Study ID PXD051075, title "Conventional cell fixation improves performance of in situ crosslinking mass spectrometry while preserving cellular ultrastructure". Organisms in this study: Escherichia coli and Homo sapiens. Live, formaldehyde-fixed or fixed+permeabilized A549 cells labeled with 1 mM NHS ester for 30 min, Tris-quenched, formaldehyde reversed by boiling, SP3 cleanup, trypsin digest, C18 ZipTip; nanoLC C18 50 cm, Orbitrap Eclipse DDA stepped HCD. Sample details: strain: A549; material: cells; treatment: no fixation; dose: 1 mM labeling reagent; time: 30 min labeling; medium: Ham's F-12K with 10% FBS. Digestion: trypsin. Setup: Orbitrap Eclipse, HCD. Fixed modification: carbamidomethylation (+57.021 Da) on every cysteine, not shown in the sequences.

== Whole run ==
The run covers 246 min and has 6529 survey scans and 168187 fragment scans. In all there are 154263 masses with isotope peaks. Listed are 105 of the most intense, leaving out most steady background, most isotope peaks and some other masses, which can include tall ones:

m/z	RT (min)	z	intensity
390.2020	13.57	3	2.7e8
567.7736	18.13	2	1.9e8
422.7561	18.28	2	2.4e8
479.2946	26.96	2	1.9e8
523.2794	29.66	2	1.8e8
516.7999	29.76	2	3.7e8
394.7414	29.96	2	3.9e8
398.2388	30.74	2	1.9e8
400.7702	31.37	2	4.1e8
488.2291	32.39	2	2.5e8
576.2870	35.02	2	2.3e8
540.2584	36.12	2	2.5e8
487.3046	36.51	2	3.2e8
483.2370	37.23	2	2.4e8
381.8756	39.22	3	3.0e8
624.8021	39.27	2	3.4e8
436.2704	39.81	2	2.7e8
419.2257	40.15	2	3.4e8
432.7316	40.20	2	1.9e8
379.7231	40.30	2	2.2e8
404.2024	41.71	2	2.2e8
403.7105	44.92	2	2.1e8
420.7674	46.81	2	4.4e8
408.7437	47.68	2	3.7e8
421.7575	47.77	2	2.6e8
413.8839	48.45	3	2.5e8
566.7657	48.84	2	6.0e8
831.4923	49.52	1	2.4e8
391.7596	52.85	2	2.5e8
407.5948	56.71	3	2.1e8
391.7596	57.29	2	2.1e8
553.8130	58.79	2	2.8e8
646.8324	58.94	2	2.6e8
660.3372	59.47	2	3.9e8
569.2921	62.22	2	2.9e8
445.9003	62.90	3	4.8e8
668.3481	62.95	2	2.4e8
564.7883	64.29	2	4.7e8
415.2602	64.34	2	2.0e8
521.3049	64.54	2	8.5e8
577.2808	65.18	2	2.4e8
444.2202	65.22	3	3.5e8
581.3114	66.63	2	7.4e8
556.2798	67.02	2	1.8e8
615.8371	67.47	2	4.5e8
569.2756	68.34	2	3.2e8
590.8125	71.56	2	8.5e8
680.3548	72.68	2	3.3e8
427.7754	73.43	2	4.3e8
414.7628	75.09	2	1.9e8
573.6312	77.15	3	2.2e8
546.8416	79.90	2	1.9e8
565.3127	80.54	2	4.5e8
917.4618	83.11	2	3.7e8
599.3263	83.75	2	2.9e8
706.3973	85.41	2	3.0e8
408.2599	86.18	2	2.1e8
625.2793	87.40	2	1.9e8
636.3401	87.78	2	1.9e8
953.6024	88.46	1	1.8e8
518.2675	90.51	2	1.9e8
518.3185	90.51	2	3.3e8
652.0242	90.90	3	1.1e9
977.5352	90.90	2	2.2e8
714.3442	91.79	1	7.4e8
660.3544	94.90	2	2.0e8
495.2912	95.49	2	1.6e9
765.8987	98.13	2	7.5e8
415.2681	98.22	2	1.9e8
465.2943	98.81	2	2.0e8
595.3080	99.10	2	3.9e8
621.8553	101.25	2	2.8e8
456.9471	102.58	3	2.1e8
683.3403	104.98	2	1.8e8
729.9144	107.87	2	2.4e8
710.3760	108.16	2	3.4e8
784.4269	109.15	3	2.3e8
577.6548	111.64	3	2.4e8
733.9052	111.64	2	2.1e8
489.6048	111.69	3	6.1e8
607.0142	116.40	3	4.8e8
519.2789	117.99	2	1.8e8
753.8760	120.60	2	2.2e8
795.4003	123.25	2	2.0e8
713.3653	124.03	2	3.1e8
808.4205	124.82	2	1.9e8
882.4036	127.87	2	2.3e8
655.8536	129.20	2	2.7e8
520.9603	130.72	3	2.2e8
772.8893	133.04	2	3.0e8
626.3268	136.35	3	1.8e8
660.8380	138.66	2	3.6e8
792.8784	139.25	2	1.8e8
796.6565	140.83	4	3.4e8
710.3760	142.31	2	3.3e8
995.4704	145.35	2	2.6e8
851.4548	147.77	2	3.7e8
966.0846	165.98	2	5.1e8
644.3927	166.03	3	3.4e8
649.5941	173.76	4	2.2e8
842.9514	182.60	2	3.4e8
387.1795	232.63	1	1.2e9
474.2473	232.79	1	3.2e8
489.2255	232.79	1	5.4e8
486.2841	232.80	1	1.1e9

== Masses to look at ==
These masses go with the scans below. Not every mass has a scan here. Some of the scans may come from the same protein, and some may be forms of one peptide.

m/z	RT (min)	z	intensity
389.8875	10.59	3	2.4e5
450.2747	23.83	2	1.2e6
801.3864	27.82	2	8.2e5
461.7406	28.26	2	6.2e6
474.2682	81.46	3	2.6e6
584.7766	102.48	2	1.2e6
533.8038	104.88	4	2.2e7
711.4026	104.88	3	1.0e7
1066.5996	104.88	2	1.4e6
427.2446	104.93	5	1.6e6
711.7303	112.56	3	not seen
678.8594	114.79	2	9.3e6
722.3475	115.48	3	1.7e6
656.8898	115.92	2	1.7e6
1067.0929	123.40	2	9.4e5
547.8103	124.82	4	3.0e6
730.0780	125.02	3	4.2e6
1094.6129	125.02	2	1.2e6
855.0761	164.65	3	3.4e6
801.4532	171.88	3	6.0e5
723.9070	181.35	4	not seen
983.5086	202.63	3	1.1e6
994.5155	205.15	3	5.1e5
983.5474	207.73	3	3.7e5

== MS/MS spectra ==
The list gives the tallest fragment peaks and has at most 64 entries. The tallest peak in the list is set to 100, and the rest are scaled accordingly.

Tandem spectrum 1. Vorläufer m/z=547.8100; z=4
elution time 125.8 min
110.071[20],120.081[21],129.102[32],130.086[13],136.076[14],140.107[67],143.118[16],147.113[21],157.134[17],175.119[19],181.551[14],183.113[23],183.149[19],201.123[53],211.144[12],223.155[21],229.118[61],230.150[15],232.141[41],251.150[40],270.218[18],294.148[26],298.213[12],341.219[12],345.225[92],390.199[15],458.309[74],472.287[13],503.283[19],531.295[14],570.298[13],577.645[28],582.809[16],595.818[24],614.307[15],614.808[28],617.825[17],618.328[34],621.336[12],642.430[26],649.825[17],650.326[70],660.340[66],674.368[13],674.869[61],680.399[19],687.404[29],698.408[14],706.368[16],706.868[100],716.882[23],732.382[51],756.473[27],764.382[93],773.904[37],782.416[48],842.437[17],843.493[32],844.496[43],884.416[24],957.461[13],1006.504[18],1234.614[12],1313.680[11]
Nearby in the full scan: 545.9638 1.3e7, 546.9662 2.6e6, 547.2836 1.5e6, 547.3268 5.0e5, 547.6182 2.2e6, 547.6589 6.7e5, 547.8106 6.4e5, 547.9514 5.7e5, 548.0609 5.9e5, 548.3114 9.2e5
Assigned peaks:
175.119	y1
232.141	y2
345.225	y3
458.309	y4
642.430	y5
756.473	y6
251.150	b2
531.295	b9 2+
595.818	b10 2+
660.340	b11 2+
716.882	b12 2+
773.904	b13 2+
577.645	b14 3+
223.155	a2
298.213	int LAI
110.071	immonium H
Matches: {"HLQLAIRNDEELNK(prop)LLGR": "90%"}
Source protein: Histone H2A type 1-C (H2AC6, Q93077) (or a close relative)

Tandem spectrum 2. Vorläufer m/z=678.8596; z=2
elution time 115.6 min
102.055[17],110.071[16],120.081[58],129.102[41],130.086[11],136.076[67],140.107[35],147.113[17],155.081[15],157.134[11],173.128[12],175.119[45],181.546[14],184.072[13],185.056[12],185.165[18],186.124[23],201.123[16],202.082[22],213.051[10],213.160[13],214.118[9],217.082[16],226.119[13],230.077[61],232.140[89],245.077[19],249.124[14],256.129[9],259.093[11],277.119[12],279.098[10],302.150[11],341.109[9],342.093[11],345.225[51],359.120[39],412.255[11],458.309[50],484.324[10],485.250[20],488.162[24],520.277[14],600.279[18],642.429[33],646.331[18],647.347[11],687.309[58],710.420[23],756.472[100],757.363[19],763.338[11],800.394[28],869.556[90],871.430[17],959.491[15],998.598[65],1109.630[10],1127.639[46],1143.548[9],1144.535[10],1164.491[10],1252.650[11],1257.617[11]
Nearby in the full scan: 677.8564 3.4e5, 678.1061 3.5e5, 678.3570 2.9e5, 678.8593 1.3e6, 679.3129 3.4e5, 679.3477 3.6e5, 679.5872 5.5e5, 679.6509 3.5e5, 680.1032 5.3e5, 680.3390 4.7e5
Compared with scan 1, the neutral mass is about 831.51 Da lighter. Shared peaks include that scan's y1, y2, y3, y4, y5 and y6.
Assigned peaks:
175.119	y1
232.140	y2
345.225	y3
458.309	y4
642.429	y5
756.472	y6
869.556	y7
998.598	y8
1127.639	y9
230.077	b2
359.120	b3
488.162	b4
1109.630	y9-H2O
213.051	b2-NH3
341.109	b3-H2O
342.093	b3-NH3
202.082	a2
217.082	int DE-CO
245.077	int DE
259.093	int EE
412.255	int LNK(prop)
102.055	immonium E
Matches: {"NDEELNK(prop)LLGR": "90%"}
Source protein: Histone H2A type 1-C (H2AC6, Q93077) (or a close relative)

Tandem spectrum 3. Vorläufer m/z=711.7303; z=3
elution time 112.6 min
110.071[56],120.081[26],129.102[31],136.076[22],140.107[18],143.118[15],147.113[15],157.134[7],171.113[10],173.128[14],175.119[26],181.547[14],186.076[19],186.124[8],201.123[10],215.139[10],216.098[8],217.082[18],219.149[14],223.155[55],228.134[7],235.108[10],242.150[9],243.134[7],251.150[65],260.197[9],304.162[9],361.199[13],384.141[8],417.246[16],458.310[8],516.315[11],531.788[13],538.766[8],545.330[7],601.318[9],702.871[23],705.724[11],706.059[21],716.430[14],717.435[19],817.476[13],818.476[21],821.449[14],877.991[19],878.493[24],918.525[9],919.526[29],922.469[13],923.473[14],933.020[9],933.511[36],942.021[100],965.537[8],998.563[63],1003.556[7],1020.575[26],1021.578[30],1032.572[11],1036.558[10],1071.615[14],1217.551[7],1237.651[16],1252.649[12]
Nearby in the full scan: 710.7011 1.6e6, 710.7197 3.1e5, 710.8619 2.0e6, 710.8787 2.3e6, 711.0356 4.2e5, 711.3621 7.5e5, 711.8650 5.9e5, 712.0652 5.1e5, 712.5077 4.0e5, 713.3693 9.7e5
Assigned peaks:
175.119	y1
458.310	y4
1071.615	y9
821.449	y14 2+
877.991	y15 2+
942.021	y16 2+
998.563	y17 2+
251.150	b2
531.788	b9 2+
933.020	y16-H2O 2+
933.511	y16-NH3 2+
361.199	b3-H2O
223.155	a2
705.724	precursor-H2O 3+
706.059	precursor-NH3 3+
143.118	int LG-CO
171.113	int LG
215.139	int EL-CO
228.134	int LN
242.150	int LQ
243.134	int EL
110.071	immonium H
878.493	y15 2+ isotope
Matches: {"HLQLAIRN(deam)DEELNKLLGR": "40%"}
Source protein: Histone H2A type 1-C (H2AC6, Q93077) (or a close relative), if the peptide is right

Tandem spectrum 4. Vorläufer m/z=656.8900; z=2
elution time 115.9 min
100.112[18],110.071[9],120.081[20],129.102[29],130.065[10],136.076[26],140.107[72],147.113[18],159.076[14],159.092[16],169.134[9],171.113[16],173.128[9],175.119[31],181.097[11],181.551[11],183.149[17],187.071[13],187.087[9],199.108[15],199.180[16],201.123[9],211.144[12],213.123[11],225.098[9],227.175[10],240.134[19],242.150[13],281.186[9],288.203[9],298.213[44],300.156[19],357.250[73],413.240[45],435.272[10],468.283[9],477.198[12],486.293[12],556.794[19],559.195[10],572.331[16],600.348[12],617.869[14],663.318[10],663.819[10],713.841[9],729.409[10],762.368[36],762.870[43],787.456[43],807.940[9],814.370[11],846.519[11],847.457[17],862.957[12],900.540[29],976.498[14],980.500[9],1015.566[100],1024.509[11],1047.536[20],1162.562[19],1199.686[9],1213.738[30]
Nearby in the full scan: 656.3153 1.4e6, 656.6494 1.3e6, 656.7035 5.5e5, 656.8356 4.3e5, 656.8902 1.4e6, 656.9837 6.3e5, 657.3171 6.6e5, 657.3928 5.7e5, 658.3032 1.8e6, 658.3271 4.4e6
Assigned peaks:
147.113	y1
357.250	y3
486.293	y4
787.456	y7
900.540	y8
1015.566	y9
1199.686	y10
600.348	y10 2+
298.213	b2
413.240	b3
129.102	y1-H2O
468.283	y4-H2O
281.186	b2-NH3
Matches: {"LK(prop)DISTLEPLK": "85%"}
Source protein: Acidic leucine-rich nuclear phosphoprotein 32 family member B (ANP32B, Q92688) (or a close relative)

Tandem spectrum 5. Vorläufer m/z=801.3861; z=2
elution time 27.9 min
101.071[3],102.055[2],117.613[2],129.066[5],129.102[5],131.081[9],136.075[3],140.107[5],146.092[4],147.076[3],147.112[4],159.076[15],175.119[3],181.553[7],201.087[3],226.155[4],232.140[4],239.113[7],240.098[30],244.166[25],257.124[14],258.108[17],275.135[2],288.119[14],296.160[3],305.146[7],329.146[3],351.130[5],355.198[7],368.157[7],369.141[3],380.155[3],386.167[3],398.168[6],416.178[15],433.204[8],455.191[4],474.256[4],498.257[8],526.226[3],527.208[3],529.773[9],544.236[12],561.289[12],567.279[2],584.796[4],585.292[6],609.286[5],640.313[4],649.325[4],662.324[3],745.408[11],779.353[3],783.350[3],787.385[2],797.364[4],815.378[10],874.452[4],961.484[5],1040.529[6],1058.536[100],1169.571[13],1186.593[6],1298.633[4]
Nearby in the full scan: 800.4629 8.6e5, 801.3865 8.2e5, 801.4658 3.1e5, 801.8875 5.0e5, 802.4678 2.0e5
Assigned peaks:
147.112	y1
244.166	y2
474.256	y4
561.289	y5
745.408	y6
874.452	y7
961.484	y8
1058.536	y9
529.773	y9 2+
1186.593	y10
159.076	b2
288.119	b3
416.178	b4
544.236	b5
129.102	y1-H2O
226.155	y2-H2O
355.198	y3-H2O
1040.529	y9-H2O
1169.571	y10-NH3
584.796	y10-H2O 2+
585.292	y10-NH3 2+
398.168	b4-H2O
526.226	b5-H2O
527.208	b5-NH3
131.081	a2
201.087	int AE
240.098	int EQ-H2O
257.124	int QQ
258.108	int EQ
329.146	int AEQ
368.157	int EQQ-H2O
386.167	int EQQ
498.257	int PSEK(prop)
101.071	immonium Q
102.055	immonium E
Matches: {"SAEQQPSEK(prop)STEPK": "90%"}
Source protein: Calpastatin (CAST, P20810)

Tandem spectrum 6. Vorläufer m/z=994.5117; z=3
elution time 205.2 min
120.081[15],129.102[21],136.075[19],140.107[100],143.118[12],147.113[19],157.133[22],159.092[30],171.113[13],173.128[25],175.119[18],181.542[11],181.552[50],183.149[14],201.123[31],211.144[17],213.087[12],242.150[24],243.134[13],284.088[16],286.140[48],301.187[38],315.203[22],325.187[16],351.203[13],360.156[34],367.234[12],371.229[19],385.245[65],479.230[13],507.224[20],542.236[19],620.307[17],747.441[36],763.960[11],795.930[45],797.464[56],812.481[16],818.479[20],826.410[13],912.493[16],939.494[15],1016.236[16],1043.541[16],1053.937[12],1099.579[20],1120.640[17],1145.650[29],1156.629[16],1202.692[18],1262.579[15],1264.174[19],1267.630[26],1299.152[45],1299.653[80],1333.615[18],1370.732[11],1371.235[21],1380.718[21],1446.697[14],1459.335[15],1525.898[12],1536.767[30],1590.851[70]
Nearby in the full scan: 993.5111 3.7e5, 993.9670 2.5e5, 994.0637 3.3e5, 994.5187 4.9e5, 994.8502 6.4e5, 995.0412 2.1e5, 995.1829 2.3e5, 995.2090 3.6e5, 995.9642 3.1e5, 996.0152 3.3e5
Assigned peaks:
147.113	y1
747.441	y6
818.479	y7
1536.767	y14
1299.152	y23 2+
201.123	b2
385.245	b3
129.102	y1-H2O
367.234	b3-H2O
173.128	a2
360.156	int PFD
507.224	int PFDF
620.307	int PFDFI
120.081	immonium F
159.092	immonium W
1299.653	y23 2+ isotope
Matches: {"SLK(prop)PFDFILDNVGGSTETWAPDFLKK": "40%"}
Source protein: NAD(P)H oxidoreductase RTN4IP1, mitochondrial (RTN4IP1, Q8WWV3), if the peptide is right

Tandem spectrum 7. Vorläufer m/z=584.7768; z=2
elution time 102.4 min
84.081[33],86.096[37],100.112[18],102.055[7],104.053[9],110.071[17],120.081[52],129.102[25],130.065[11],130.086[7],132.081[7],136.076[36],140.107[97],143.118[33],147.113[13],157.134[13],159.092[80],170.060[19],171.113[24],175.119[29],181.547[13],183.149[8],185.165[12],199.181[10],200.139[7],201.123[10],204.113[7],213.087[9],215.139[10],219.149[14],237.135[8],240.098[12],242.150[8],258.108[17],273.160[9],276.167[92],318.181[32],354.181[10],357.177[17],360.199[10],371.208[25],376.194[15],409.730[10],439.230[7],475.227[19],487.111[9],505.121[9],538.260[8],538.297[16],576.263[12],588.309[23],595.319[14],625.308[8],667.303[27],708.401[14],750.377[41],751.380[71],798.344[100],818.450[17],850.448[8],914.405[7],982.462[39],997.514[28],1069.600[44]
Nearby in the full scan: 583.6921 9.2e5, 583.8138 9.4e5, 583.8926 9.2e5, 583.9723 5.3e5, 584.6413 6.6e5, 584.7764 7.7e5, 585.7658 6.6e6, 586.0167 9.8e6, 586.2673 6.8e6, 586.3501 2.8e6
Assigned peaks:
175.119	y1
276.167	y2
538.260	y4
667.303	y5
798.344	y6
982.462	y7
371.208	b2
354.181	b2-NH3
576.263	precursor-NH3 2+
102.055	immonium E
104.053	immonium M
120.081	immonium F
159.092	immonium W
Matches: {"WK(prop)MEFDTR": "90%"}
Source protein: NADH dehydrogenase [ubiquinone] iron-sulfur protein 4, mitochondrial (NDUFS4, O43181)

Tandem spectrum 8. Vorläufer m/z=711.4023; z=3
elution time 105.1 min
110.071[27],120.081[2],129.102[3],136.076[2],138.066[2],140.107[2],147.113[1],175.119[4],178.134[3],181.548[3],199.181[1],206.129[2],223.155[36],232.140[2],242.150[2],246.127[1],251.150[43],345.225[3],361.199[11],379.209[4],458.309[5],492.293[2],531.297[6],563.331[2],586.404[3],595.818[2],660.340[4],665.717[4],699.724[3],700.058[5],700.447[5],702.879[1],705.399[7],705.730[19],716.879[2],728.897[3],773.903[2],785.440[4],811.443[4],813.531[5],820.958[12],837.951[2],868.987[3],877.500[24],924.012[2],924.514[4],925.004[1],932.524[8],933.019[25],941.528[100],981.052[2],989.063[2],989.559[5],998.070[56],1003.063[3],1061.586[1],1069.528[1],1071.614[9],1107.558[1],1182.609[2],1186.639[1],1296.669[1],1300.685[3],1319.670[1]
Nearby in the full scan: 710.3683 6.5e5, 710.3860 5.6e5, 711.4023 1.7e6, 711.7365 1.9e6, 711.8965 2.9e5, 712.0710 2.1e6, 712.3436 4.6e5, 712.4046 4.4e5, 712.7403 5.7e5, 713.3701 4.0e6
Compared with scan 1, this peptide measures about 56.03 Da lighter. Recurring here: scan 1's b10 2+, b11 2+, b12 2+, b13 2+, y1, y2, y3 and y4. Moved by the same mass: that scan's y5 to 586.404, y6 to 700.447.
Assigned peaks:
175.119	y1
232.140	y2
345.225	y3
458.309	y4
586.404	y5
700.447	y6
813.531	y7
1071.614	y9
1186.639	y10
1300.685	y11
728.897	y12 2+
785.440	y13 2+
820.958	y14 2+
877.500	y15 2+
941.528	y16 2+
998.070	y17 2+
665.717	y17 3+
251.150	b2
379.209	b3
492.293	b4
563.331	b5
1061.586	b9
531.297	b9 2+
595.818	b10 2+
1319.670	b11
660.340	b11 2+
716.879	b12 2+
773.903	b13 2+
837.951	b14 2+
868.987	y15-NH3 2+
932.524	y16-H2O 2+
933.019	y16-NH3 2+
989.063	y17-H2O 2+
989.559	y17-NH3 2+
361.199	b3-H2O
223.155	a2
705.399	precursor-H2O 3+
705.730	precursor-NH3 3+
242.150	int LQ
110.071	immonium H
Matches: {"HLQLAIRNDEELNKLLGR": "99%"}
Source protein: Histone H2A type 1-C (H2AC6, Q93077) (or a close relative)

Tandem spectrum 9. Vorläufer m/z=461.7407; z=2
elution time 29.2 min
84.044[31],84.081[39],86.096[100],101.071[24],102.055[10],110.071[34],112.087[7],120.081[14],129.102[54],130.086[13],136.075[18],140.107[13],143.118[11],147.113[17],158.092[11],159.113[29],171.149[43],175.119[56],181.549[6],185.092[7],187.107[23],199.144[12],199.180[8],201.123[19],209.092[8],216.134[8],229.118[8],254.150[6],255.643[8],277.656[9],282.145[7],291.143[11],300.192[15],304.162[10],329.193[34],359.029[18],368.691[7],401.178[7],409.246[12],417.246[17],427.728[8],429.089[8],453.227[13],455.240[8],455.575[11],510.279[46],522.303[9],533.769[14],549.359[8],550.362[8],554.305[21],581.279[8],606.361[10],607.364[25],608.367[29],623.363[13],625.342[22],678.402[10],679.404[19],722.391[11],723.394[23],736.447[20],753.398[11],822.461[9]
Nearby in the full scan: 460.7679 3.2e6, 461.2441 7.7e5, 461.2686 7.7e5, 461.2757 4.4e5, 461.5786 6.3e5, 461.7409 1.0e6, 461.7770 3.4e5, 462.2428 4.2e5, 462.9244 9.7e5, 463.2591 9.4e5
Assigned peaks:
175.119	y1
522.303	y4
401.178	b3
158.092	y1-NH3
453.227	precursor-NH3 2+
84.044	immonium E-H2O
86.096	immonium L/I
102.055	immonium E
112.087	immonium R-NH3
120.081	immonium F
Matches: {"REDFSLR": "30%"}
Source protein: Dedicator of cytokinesis protein 5 (DOCK5, Q9H7D0), if the peptide is right
Probably mixed in: QGLQTTQAHLER (3+), giving y2 304.162, y3 417.246, y4 554.305, y5 625.342, y6 753.398

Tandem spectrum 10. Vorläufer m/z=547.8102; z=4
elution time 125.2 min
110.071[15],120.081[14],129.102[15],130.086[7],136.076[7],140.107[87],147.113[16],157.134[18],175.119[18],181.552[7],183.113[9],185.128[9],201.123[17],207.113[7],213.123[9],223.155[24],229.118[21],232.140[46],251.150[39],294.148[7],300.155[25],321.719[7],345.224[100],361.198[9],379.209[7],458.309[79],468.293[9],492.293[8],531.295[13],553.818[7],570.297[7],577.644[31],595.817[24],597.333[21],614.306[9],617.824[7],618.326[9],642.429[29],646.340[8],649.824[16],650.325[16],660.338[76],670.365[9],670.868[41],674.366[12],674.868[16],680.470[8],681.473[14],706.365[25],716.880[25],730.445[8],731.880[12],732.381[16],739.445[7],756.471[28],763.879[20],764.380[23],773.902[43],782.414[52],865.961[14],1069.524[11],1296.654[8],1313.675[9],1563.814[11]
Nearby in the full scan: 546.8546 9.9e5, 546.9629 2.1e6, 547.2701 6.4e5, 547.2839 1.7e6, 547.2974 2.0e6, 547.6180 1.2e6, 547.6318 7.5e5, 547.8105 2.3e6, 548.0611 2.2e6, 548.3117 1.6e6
Same precursor as scan 1. The peaks in common include that scan's b13 2+, b14 3+, y1, y2, y3, y4, y5 and y6.
Assigned peaks:
175.119	y1
232.140	y2
345.224	y3
458.309	y4
642.429	y5
321.719	y5 2+
756.471	y6
251.150	b2
379.209	b3
492.293	b4
531.295	b9 2+
595.817	b10 2+
660.338	b11 2+
716.880	b12 2+
773.902	b13 2+
865.961	b14 2+
577.644	b14 3+
739.445	y6-NH3
361.198	b3-H2O
223.155	a2
157.134	int LA-CO
185.128	int LA
110.071	immonium H
Matches: {"HLQLAIRNDEELNK(prop)LLGR": "90%"}
Source protein: Histone H2A type 1-C (H2AC6, Q93077) (or a close relative)

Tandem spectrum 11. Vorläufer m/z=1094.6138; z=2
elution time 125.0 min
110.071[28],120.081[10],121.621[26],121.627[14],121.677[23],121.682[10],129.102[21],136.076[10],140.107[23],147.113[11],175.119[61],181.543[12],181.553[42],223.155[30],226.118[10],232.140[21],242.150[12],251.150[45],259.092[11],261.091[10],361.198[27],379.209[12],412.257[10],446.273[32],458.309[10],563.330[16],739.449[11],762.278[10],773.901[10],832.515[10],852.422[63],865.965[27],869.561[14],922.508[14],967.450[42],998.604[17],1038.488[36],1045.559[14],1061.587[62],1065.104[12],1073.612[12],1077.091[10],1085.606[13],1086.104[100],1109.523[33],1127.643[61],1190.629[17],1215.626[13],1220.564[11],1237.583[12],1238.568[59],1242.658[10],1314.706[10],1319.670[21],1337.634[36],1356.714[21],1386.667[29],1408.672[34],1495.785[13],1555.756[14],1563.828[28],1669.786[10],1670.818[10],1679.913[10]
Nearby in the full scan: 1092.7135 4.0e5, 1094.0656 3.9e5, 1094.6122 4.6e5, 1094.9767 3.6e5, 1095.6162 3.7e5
The same neutral mass as scan 10, at another charge and at about the same time. Shared peaks include scan 10's b2, b3, b13 2+, b14 2+, y1, y2 and y4.
Assigned peaks:
175.119	y1
232.140	y2
458.309	y4
869.561	y7
998.604	y8
1127.643	y9
1356.714	y11
251.150	b2
379.209	b3
563.330	b5
832.515	b7
1061.587	b9
1190.629	b10
1319.670	b11
773.901	b13 2+
865.965	b14 2+
922.508	b15 2+
739.449	y6-NH3
1495.785	y12-NH3
1679.913	y14-NH3
361.198	b3-H2O
223.155	a2
1085.606	precursor-H2O 2+
1086.104	precursor-NH3 2+
242.150	int LQ
259.092	int EE
412.257	int LNK(prop)
110.071	immonium H
Matches: {"HLQLAIRNDEELNK(prop)LLGR": "90%"}
Source protein: Histone H2A type 1-C (H2AC6, Q93077) (or a close relative)

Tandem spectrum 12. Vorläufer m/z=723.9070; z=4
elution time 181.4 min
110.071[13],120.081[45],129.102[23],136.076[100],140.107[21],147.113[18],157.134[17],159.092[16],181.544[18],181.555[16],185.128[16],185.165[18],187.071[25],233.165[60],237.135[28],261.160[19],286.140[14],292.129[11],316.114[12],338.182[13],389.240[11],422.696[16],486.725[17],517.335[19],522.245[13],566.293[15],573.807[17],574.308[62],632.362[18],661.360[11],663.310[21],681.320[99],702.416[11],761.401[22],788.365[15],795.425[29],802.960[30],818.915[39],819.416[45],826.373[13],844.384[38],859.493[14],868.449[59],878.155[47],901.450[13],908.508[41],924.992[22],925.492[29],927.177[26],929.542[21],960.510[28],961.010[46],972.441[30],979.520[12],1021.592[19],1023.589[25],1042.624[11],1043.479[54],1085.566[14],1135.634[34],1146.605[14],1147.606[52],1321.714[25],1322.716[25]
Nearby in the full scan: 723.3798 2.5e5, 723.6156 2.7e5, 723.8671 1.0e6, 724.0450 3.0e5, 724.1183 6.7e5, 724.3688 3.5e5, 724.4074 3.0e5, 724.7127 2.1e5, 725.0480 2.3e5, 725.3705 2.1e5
Assigned peaks:
147.113	y1
702.416	y6
929.542	y8
1042.624	y9
802.960	y14 2+
1023.589	y18 2+
878.155	y24 3+
927.177	y25 3+
261.160	b2
129.102	y1-H2O
632.362	y11-NH3 2+
233.165	a2
286.140	int GLD
110.071	immonium H
120.081	immonium F
Matches: {"IFGGLDMLAEKLPNLTHLNLSGNK(prop)LK": "35%"}
Source protein: Acidic leucine-rich nuclear phosphoprotein 32 family member B (ANP32B, Q92688), if the peptide is right

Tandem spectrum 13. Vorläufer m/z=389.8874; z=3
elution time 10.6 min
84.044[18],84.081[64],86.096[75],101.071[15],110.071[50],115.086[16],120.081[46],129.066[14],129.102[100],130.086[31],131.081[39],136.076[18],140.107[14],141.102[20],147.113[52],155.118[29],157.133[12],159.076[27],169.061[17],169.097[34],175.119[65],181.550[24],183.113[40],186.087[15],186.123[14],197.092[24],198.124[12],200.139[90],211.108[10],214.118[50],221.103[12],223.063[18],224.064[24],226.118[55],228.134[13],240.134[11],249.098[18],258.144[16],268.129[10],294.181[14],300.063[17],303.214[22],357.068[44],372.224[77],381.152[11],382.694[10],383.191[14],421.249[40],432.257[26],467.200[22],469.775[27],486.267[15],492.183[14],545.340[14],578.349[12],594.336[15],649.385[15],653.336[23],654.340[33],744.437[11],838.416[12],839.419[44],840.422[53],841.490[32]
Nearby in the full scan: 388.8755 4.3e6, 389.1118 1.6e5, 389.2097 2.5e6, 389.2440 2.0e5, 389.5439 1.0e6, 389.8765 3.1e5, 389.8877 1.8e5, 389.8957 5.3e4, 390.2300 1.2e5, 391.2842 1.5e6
Assigned peaks:
175.119	y1
303.214	y2
744.437	y5
841.490	y6
421.249	y6 2+
469.775	y7 2+
159.076	b2
131.081	a2
84.044	immonium E-H2O
84.081	immonium K-NH3
101.071	immonium Q
Matches: {"SAAPPQEK(prop)KR": "35%"}
Source protein: Calpastatin (CAST, P20810), if the peptide is right

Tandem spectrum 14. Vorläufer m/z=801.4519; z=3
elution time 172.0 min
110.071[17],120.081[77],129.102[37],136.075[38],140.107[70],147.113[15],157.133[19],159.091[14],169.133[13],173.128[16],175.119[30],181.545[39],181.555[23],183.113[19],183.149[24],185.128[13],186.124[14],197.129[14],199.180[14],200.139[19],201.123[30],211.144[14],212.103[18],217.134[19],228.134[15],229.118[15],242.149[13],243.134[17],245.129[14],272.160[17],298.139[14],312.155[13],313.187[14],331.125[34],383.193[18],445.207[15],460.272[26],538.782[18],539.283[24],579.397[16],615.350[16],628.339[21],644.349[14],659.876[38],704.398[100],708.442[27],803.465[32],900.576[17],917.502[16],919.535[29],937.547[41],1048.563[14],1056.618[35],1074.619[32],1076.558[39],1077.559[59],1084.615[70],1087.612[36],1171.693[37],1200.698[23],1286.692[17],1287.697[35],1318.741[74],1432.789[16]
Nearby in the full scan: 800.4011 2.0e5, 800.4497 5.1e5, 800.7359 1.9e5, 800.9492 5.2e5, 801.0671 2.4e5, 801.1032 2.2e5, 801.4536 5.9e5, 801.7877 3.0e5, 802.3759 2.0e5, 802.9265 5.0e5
Assigned peaks:
147.113	y1
704.398	y6
803.465	y7
1074.619	y9
1318.741	y11
659.876	y11 2+
579.397	b5
708.442	b6
937.547	b8
1084.615	b9
129.102	y1-H2O
1056.618	y9-H2O
175.119	b3-H2O 2+
919.535	b8-H2O
460.272	b8-H2O 2+
298.139	int PEA
445.207	int PEAF
615.350	int PFSK(prop)V
120.081	immonium F
Matches: {"IRPVIEQTFPFSK(prop)VPEAFLK": "40%"}
Source protein: NAD(P)H oxidoreductase RTN4IP1, mitochondrial (RTN4IP1, Q8WWV3), if the peptide is right

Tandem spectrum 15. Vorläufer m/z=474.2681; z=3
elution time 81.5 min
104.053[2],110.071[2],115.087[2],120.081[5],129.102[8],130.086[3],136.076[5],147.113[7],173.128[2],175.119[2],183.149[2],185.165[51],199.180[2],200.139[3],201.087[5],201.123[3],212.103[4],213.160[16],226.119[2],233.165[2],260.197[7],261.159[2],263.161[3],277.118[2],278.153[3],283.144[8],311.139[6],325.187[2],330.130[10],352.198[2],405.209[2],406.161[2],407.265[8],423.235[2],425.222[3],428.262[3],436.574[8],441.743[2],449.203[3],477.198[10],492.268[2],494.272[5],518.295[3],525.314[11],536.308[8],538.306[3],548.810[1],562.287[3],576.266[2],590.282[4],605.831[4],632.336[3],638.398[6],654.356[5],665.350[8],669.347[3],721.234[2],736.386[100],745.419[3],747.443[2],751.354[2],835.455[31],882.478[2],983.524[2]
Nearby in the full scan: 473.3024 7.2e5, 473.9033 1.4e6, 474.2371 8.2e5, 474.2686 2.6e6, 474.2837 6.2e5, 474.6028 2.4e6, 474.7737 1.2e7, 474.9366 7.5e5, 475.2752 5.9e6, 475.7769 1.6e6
Assigned peaks:
147.113	y1
261.159	y2
405.209	y4
518.295	y5
632.336	y6
745.419	y7
882.478	y8
441.743	y8 2+
983.524	y9
492.268	y9 2+
548.810	y10 2+
605.831	y11 2+
654.356	y12 2+
436.574	y12 3+
325.187	b3
129.102	y1-H2O
130.086	y1-NH3
183.149	a2
110.071	immonium H
Matches: {"LPNLTHLNLSGNK": "90%"}
Source protein: Acidic leucine-rich nuclear phosphoprotein 32 family member B (ANP32B, Q92688)
Probably mixed in: IVAEEFLK (2+), giving b2 213.160, y2 260.197, y3 407.265, y4 536.308, y5 665.350, y6 736.386, y7 835.455

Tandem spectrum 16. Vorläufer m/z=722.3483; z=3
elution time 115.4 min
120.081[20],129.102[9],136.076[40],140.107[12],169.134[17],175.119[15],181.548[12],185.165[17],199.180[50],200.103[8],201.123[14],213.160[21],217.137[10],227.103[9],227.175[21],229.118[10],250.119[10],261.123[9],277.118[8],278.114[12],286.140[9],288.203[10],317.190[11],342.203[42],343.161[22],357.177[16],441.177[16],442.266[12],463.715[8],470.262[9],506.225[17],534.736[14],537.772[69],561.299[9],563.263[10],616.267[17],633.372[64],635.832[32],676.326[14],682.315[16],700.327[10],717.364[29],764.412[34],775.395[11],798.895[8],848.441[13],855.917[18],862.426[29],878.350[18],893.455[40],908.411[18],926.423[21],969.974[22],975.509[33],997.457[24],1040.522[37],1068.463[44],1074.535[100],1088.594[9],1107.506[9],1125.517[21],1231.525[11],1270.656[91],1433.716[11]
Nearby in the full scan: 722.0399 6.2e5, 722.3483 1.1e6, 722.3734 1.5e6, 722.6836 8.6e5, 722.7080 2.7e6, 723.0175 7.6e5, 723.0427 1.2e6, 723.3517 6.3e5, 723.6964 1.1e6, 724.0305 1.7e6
Assigned peaks:
175.119	y1
633.372	y5
317.190	y5 2+
764.412	y6
893.455	y7
1040.522	y8
700.327	b5
926.423	b7
463.715	b7 2+
997.457	b8
1125.517	b9
563.263	b9 2+
676.326	y11-NH3 2+
682.315	b5-H2O
908.411	b7-H2O
1107.506	b9-H2O
120.081	immonium F
136.076	immonium Y
Matches: {"EK(prop)DRDPEAQFEMPYVVR": "90%"}
Source protein: Protein arginine N-methyltransferase 5 (PRMT5, O14744)

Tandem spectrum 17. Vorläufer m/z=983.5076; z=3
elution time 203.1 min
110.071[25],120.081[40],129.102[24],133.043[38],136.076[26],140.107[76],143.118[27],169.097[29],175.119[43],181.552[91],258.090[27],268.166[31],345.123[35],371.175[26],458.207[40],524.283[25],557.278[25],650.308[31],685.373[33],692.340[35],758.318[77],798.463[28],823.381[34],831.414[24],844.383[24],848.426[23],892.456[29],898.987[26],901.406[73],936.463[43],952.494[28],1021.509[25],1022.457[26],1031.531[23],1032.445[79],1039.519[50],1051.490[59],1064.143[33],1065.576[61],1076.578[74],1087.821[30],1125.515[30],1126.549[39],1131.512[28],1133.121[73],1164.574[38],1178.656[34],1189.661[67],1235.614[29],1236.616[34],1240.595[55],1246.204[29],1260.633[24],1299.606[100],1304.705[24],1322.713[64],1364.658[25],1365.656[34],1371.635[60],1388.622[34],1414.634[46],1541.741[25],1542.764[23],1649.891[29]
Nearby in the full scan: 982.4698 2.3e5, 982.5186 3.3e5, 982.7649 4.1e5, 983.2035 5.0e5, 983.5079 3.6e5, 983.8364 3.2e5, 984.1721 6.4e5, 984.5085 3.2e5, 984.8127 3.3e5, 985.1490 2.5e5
Assigned peaks:
844.383	y7
901.406	y8
1032.445	y9
1131.512	y10
1299.606	y12
650.308	y12 2+
1414.634	y13
1164.574	y22 2+
524.283	b5
952.494	b9
1065.576	b10
1178.656	b11
1322.713	b13
1649.891	b16
129.102	y1-H2O
1304.705	b13-H2O
268.166	int PAV
110.071	immonium H
120.081	immonium F
136.076	immonium Y
Matches: {"SLSVHPLSMLLSGIVDPAVMGGFSNYEK": "90%"}
Source protein: Dedicator of cytokinesis protein 5 (DOCK5, Q9H7D0)

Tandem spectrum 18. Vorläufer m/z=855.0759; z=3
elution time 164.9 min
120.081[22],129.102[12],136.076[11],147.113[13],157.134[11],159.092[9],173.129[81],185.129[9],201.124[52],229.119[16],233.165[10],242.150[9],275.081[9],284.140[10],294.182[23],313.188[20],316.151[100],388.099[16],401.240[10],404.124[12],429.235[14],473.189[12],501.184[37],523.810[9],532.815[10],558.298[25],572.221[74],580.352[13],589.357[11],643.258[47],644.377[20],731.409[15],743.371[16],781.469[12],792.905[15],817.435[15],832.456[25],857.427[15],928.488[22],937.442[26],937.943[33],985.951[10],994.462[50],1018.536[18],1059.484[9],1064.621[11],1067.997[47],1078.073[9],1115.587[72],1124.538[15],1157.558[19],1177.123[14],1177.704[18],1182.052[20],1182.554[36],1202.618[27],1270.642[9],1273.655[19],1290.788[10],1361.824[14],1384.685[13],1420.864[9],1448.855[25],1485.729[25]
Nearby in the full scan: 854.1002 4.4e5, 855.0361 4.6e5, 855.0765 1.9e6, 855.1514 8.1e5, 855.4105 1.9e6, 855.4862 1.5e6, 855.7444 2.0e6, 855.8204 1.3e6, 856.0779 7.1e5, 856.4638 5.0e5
Assigned peaks:
147.113	y1
294.182	y2
928.488	y7
1157.558	y9
1270.642	y10
1384.685	y11
1485.729	y12
743.371	y12 2+
792.905	y13 2+
857.427	y14 2+
937.442	y15 2+
994.462	y16 2+
1067.997	y17 2+
1124.538	y18 2+
1182.052	y19 2+
201.124	b2
316.151	b3
429.235	b4
129.102	y1-H2O
985.951	y16-NH3 2+
1059.484	y17-NH3 2+
558.298	b5-H2O
173.129	a2
401.240	a4
229.119	int LD
275.081	int NC
404.124	int NCE
120.081	immonium F
136.076	immonium Y
937.943	y15 2+ isotope
1182.554	y19 2+ isotope
Matches: {"SLDLFNCEVTNLNDYRESVFK": "99%"}
Source protein: Acidic leucine-rich nuclear phosphoprotein 32 family member B (ANP32B, Q92688)

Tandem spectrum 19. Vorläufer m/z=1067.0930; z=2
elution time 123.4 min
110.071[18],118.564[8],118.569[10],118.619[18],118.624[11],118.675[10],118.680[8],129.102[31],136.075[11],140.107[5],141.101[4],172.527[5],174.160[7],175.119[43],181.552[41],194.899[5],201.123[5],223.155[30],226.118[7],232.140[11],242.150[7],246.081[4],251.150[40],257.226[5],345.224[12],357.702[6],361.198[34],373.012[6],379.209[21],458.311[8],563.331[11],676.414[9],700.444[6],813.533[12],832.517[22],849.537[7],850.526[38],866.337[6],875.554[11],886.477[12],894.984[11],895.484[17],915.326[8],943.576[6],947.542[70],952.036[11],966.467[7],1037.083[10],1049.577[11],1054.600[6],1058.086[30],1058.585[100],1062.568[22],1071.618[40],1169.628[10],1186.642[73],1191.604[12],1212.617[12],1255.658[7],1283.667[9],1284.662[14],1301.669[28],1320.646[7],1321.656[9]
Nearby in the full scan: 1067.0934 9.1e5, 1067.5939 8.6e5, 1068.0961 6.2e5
Against scan 8, the neutral mass is about 0.99 Da heavier. Recurring here: that scan's y1, y2, y3, y4, y6, y7, y9 and y10. Moved by the same mass: that scan's b9 to 1062.568, b11 to 1320.646, y11 to 1301.669.
Assigned peaks:
175.119	y1
232.140	y2
345.224	y3
458.311	y4
700.444	y6
813.533	y7
1071.618	y9
1186.642	y10
1301.669	y11
251.150	b2
379.209	b3
563.331	b5
676.414	b6
832.517	b7
947.542	b8
1062.568	b9
1191.604	b10
1320.646	b11
894.984	b15 2+
1283.667	y11-H2O
361.198	b3-H2O
886.477	b15-NH3 2+
223.155	a2
1058.086	precursor-H2O 2+
1058.585	precursor-NH3 2+
242.150	int LQ
110.071	immonium H
895.484	b15 2+ isotope
1321.656	b11 isotope
Matches: {"HLQLAIRN(deam)DEELNKLLGR": "99%"}
Source protein: Histone H2A type 1-C (H2AC6, Q93077) (or a close relative)

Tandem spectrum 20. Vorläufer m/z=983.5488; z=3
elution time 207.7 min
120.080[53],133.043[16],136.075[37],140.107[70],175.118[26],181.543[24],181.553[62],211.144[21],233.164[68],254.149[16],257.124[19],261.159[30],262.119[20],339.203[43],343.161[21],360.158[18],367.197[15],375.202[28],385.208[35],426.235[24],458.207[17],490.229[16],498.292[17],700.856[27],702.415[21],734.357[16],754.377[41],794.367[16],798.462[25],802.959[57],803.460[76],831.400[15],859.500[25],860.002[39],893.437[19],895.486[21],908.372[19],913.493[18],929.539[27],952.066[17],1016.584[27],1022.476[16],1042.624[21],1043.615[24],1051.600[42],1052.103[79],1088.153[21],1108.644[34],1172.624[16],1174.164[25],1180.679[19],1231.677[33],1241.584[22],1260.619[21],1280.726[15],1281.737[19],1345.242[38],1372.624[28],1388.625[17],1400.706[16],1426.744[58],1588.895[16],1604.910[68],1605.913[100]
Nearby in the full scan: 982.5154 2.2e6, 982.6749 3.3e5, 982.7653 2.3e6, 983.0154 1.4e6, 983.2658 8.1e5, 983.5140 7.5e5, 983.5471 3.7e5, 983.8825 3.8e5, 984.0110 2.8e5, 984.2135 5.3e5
Assigned peaks:
702.415	y6
929.539	y8
1042.624	y9
1280.726	y11
1604.910	y14
802.959	y14 2+
859.500	y15 2+
1051.600	y18 2+
261.159	b2
375.202	b4
734.357	b7
233.164	a2
262.119	int FGG
343.161	int GGLD
360.158	int LDM
367.197	int AEK(prop)-H2O
385.208	int AEK(prop)
426.235	int PNLT
498.292	int LAEK(prop)
120.080	immonium F
803.460	y14 2+ isotope
860.002	y15 2+ isotope
1052.103	y18 2+ isotope
1281.737	y11 isotope
1605.913	y14 isotope
Matches: {"IFGGLDMLAEK(prop)LPNLTHLNLSGNK(prop)LK": "35%"}
Source protein: Acidic leucine-rich nuclear phosphoprotein 32 family member B (ANP32B, Q92688), if the peptide is right

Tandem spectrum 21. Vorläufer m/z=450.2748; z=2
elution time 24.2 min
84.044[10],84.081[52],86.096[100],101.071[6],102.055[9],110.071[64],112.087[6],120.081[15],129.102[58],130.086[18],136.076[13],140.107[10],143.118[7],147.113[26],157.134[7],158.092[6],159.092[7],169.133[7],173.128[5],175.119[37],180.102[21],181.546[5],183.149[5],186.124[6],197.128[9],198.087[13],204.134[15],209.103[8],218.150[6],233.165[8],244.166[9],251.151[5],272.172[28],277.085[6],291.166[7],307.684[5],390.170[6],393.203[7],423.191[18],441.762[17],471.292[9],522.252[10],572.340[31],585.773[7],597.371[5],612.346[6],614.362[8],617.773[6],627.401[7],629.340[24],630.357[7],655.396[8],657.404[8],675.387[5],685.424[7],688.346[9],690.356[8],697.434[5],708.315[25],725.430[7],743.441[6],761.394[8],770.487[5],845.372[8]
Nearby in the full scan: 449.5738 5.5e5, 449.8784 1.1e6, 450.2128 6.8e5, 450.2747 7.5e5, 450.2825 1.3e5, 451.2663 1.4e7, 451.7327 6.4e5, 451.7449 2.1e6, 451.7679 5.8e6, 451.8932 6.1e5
Assigned peaks:
175.119	y1
630.357	y5
597.371	b5
725.430	b6
158.092	y1-NH3
612.346	y5-H2O
697.434	a6
441.762	precursor-NH3 2+
84.044	immonium Q-NH3
86.096	immonium L/I
101.071	immonium Q
112.087	immonium R-NH3
Matches: {"LRDVLQR": "40%", "RLDQVIR": "10%", "RLDQVLR": "10%"}
Probably mixed in: LM(ox)ELHGEGSSSGK (3+), giving y1 147.113, y2 204.134, y3 291.166, b3 390.170, y6 522.252, y8 708.315, y9 845.372

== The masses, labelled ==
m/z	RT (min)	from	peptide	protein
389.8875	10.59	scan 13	SAAPPQEK(prop)KR (only a guess)	CAST, if the peptide is right
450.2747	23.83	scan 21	LRDVLQR (only a guess)	-
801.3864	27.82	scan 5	SAEQQPSEK(prop)STEPK	CAST
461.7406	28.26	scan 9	REDFSLR (only a guess)	DOCK5, if the peptide is right
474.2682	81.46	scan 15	LPNLTHLNLSGNK	ANP32B
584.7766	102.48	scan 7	WK(prop)MEFDTR	NDUFS4
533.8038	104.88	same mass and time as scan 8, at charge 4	HLQLAIRNDEELNKLLGR	H2AC6 (or a close relative)
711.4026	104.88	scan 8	HLQLAIRNDEELNKLLGR	H2AC6 (or a close relative)
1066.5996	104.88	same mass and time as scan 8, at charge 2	HLQLAIRNDEELNKLLGR	H2AC6 (or a close relative)
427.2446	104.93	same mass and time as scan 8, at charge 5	HLQLAIRNDEELNKLLGR	H2AC6 (or a close relative)
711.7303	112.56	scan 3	HLQLAIRN(deam)DEELNKLLGR (only a guess)	H2AC6 (or a close relative), if the peptide is right
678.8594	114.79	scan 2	NDEELNK(prop)LLGR	H2AC6 (or a close relative)
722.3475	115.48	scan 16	EK(prop)DRDPEAQFEMPYVVR	PRMT5
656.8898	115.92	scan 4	LK(prop)DISTLEPLK	ANP32B (or a close relative)
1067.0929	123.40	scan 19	HLQLAIRN(deam)DEELNKLLGR	H2AC6 (or a close relative)
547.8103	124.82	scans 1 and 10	HLQLAIRNDEELNK(prop)LLGR	H2AC6 (or a close relative)
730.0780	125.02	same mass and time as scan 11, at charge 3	HLQLAIRNDEELNK(prop)LLGR	H2AC6 (or a close relative)
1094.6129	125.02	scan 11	HLQLAIRNDEELNK(prop)LLGR	H2AC6 (or a close relative)
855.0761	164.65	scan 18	SLDLFNCEVTNLNDYRESVFK	ANP32B
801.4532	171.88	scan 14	IRPVIEQTFPFSK(prop)VPEAFLK (only a guess)	RTN4IP1, if the peptide is right
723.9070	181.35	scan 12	IFGGLDMLAEKLPNLTHLNLSGNK(prop)LK (only a guess)	ANP32B, if the peptide is right
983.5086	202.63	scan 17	SLSVHPLSMLLSGIVDPAVMGGFSNYEK	DOCK5
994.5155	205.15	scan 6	SLK(prop)PFDFILDNVGGSTETWAPDFLKK (only a guess)	RTN4IP1, if the peptide is right
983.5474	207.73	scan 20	IFGGLDMLAEK(prop)LPNLTHLNLSGNK(prop)LK (only a guess)	ANP32B, if the peptide is right

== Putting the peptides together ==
- Scans 1, 2, 8, 10, 11 and 19: 2 peptides of Histone H2A type 1-C (H2AC6, Q93077). These scans cover residues 83-100 of its 130 residues. Each could also come from a close relative. Scan 3 may belong here too.
- Scans 4, 15 and 18: 3 peptides of Acidic leucine-rich nuclear phosphoprotein 32 family member B (ANP32B, Q92688). These scans cover residues 87-110 and 117-137 of its 251 residues. 1 of the peptides could also come from a close relative. Scans 12 and 20 may belong here too.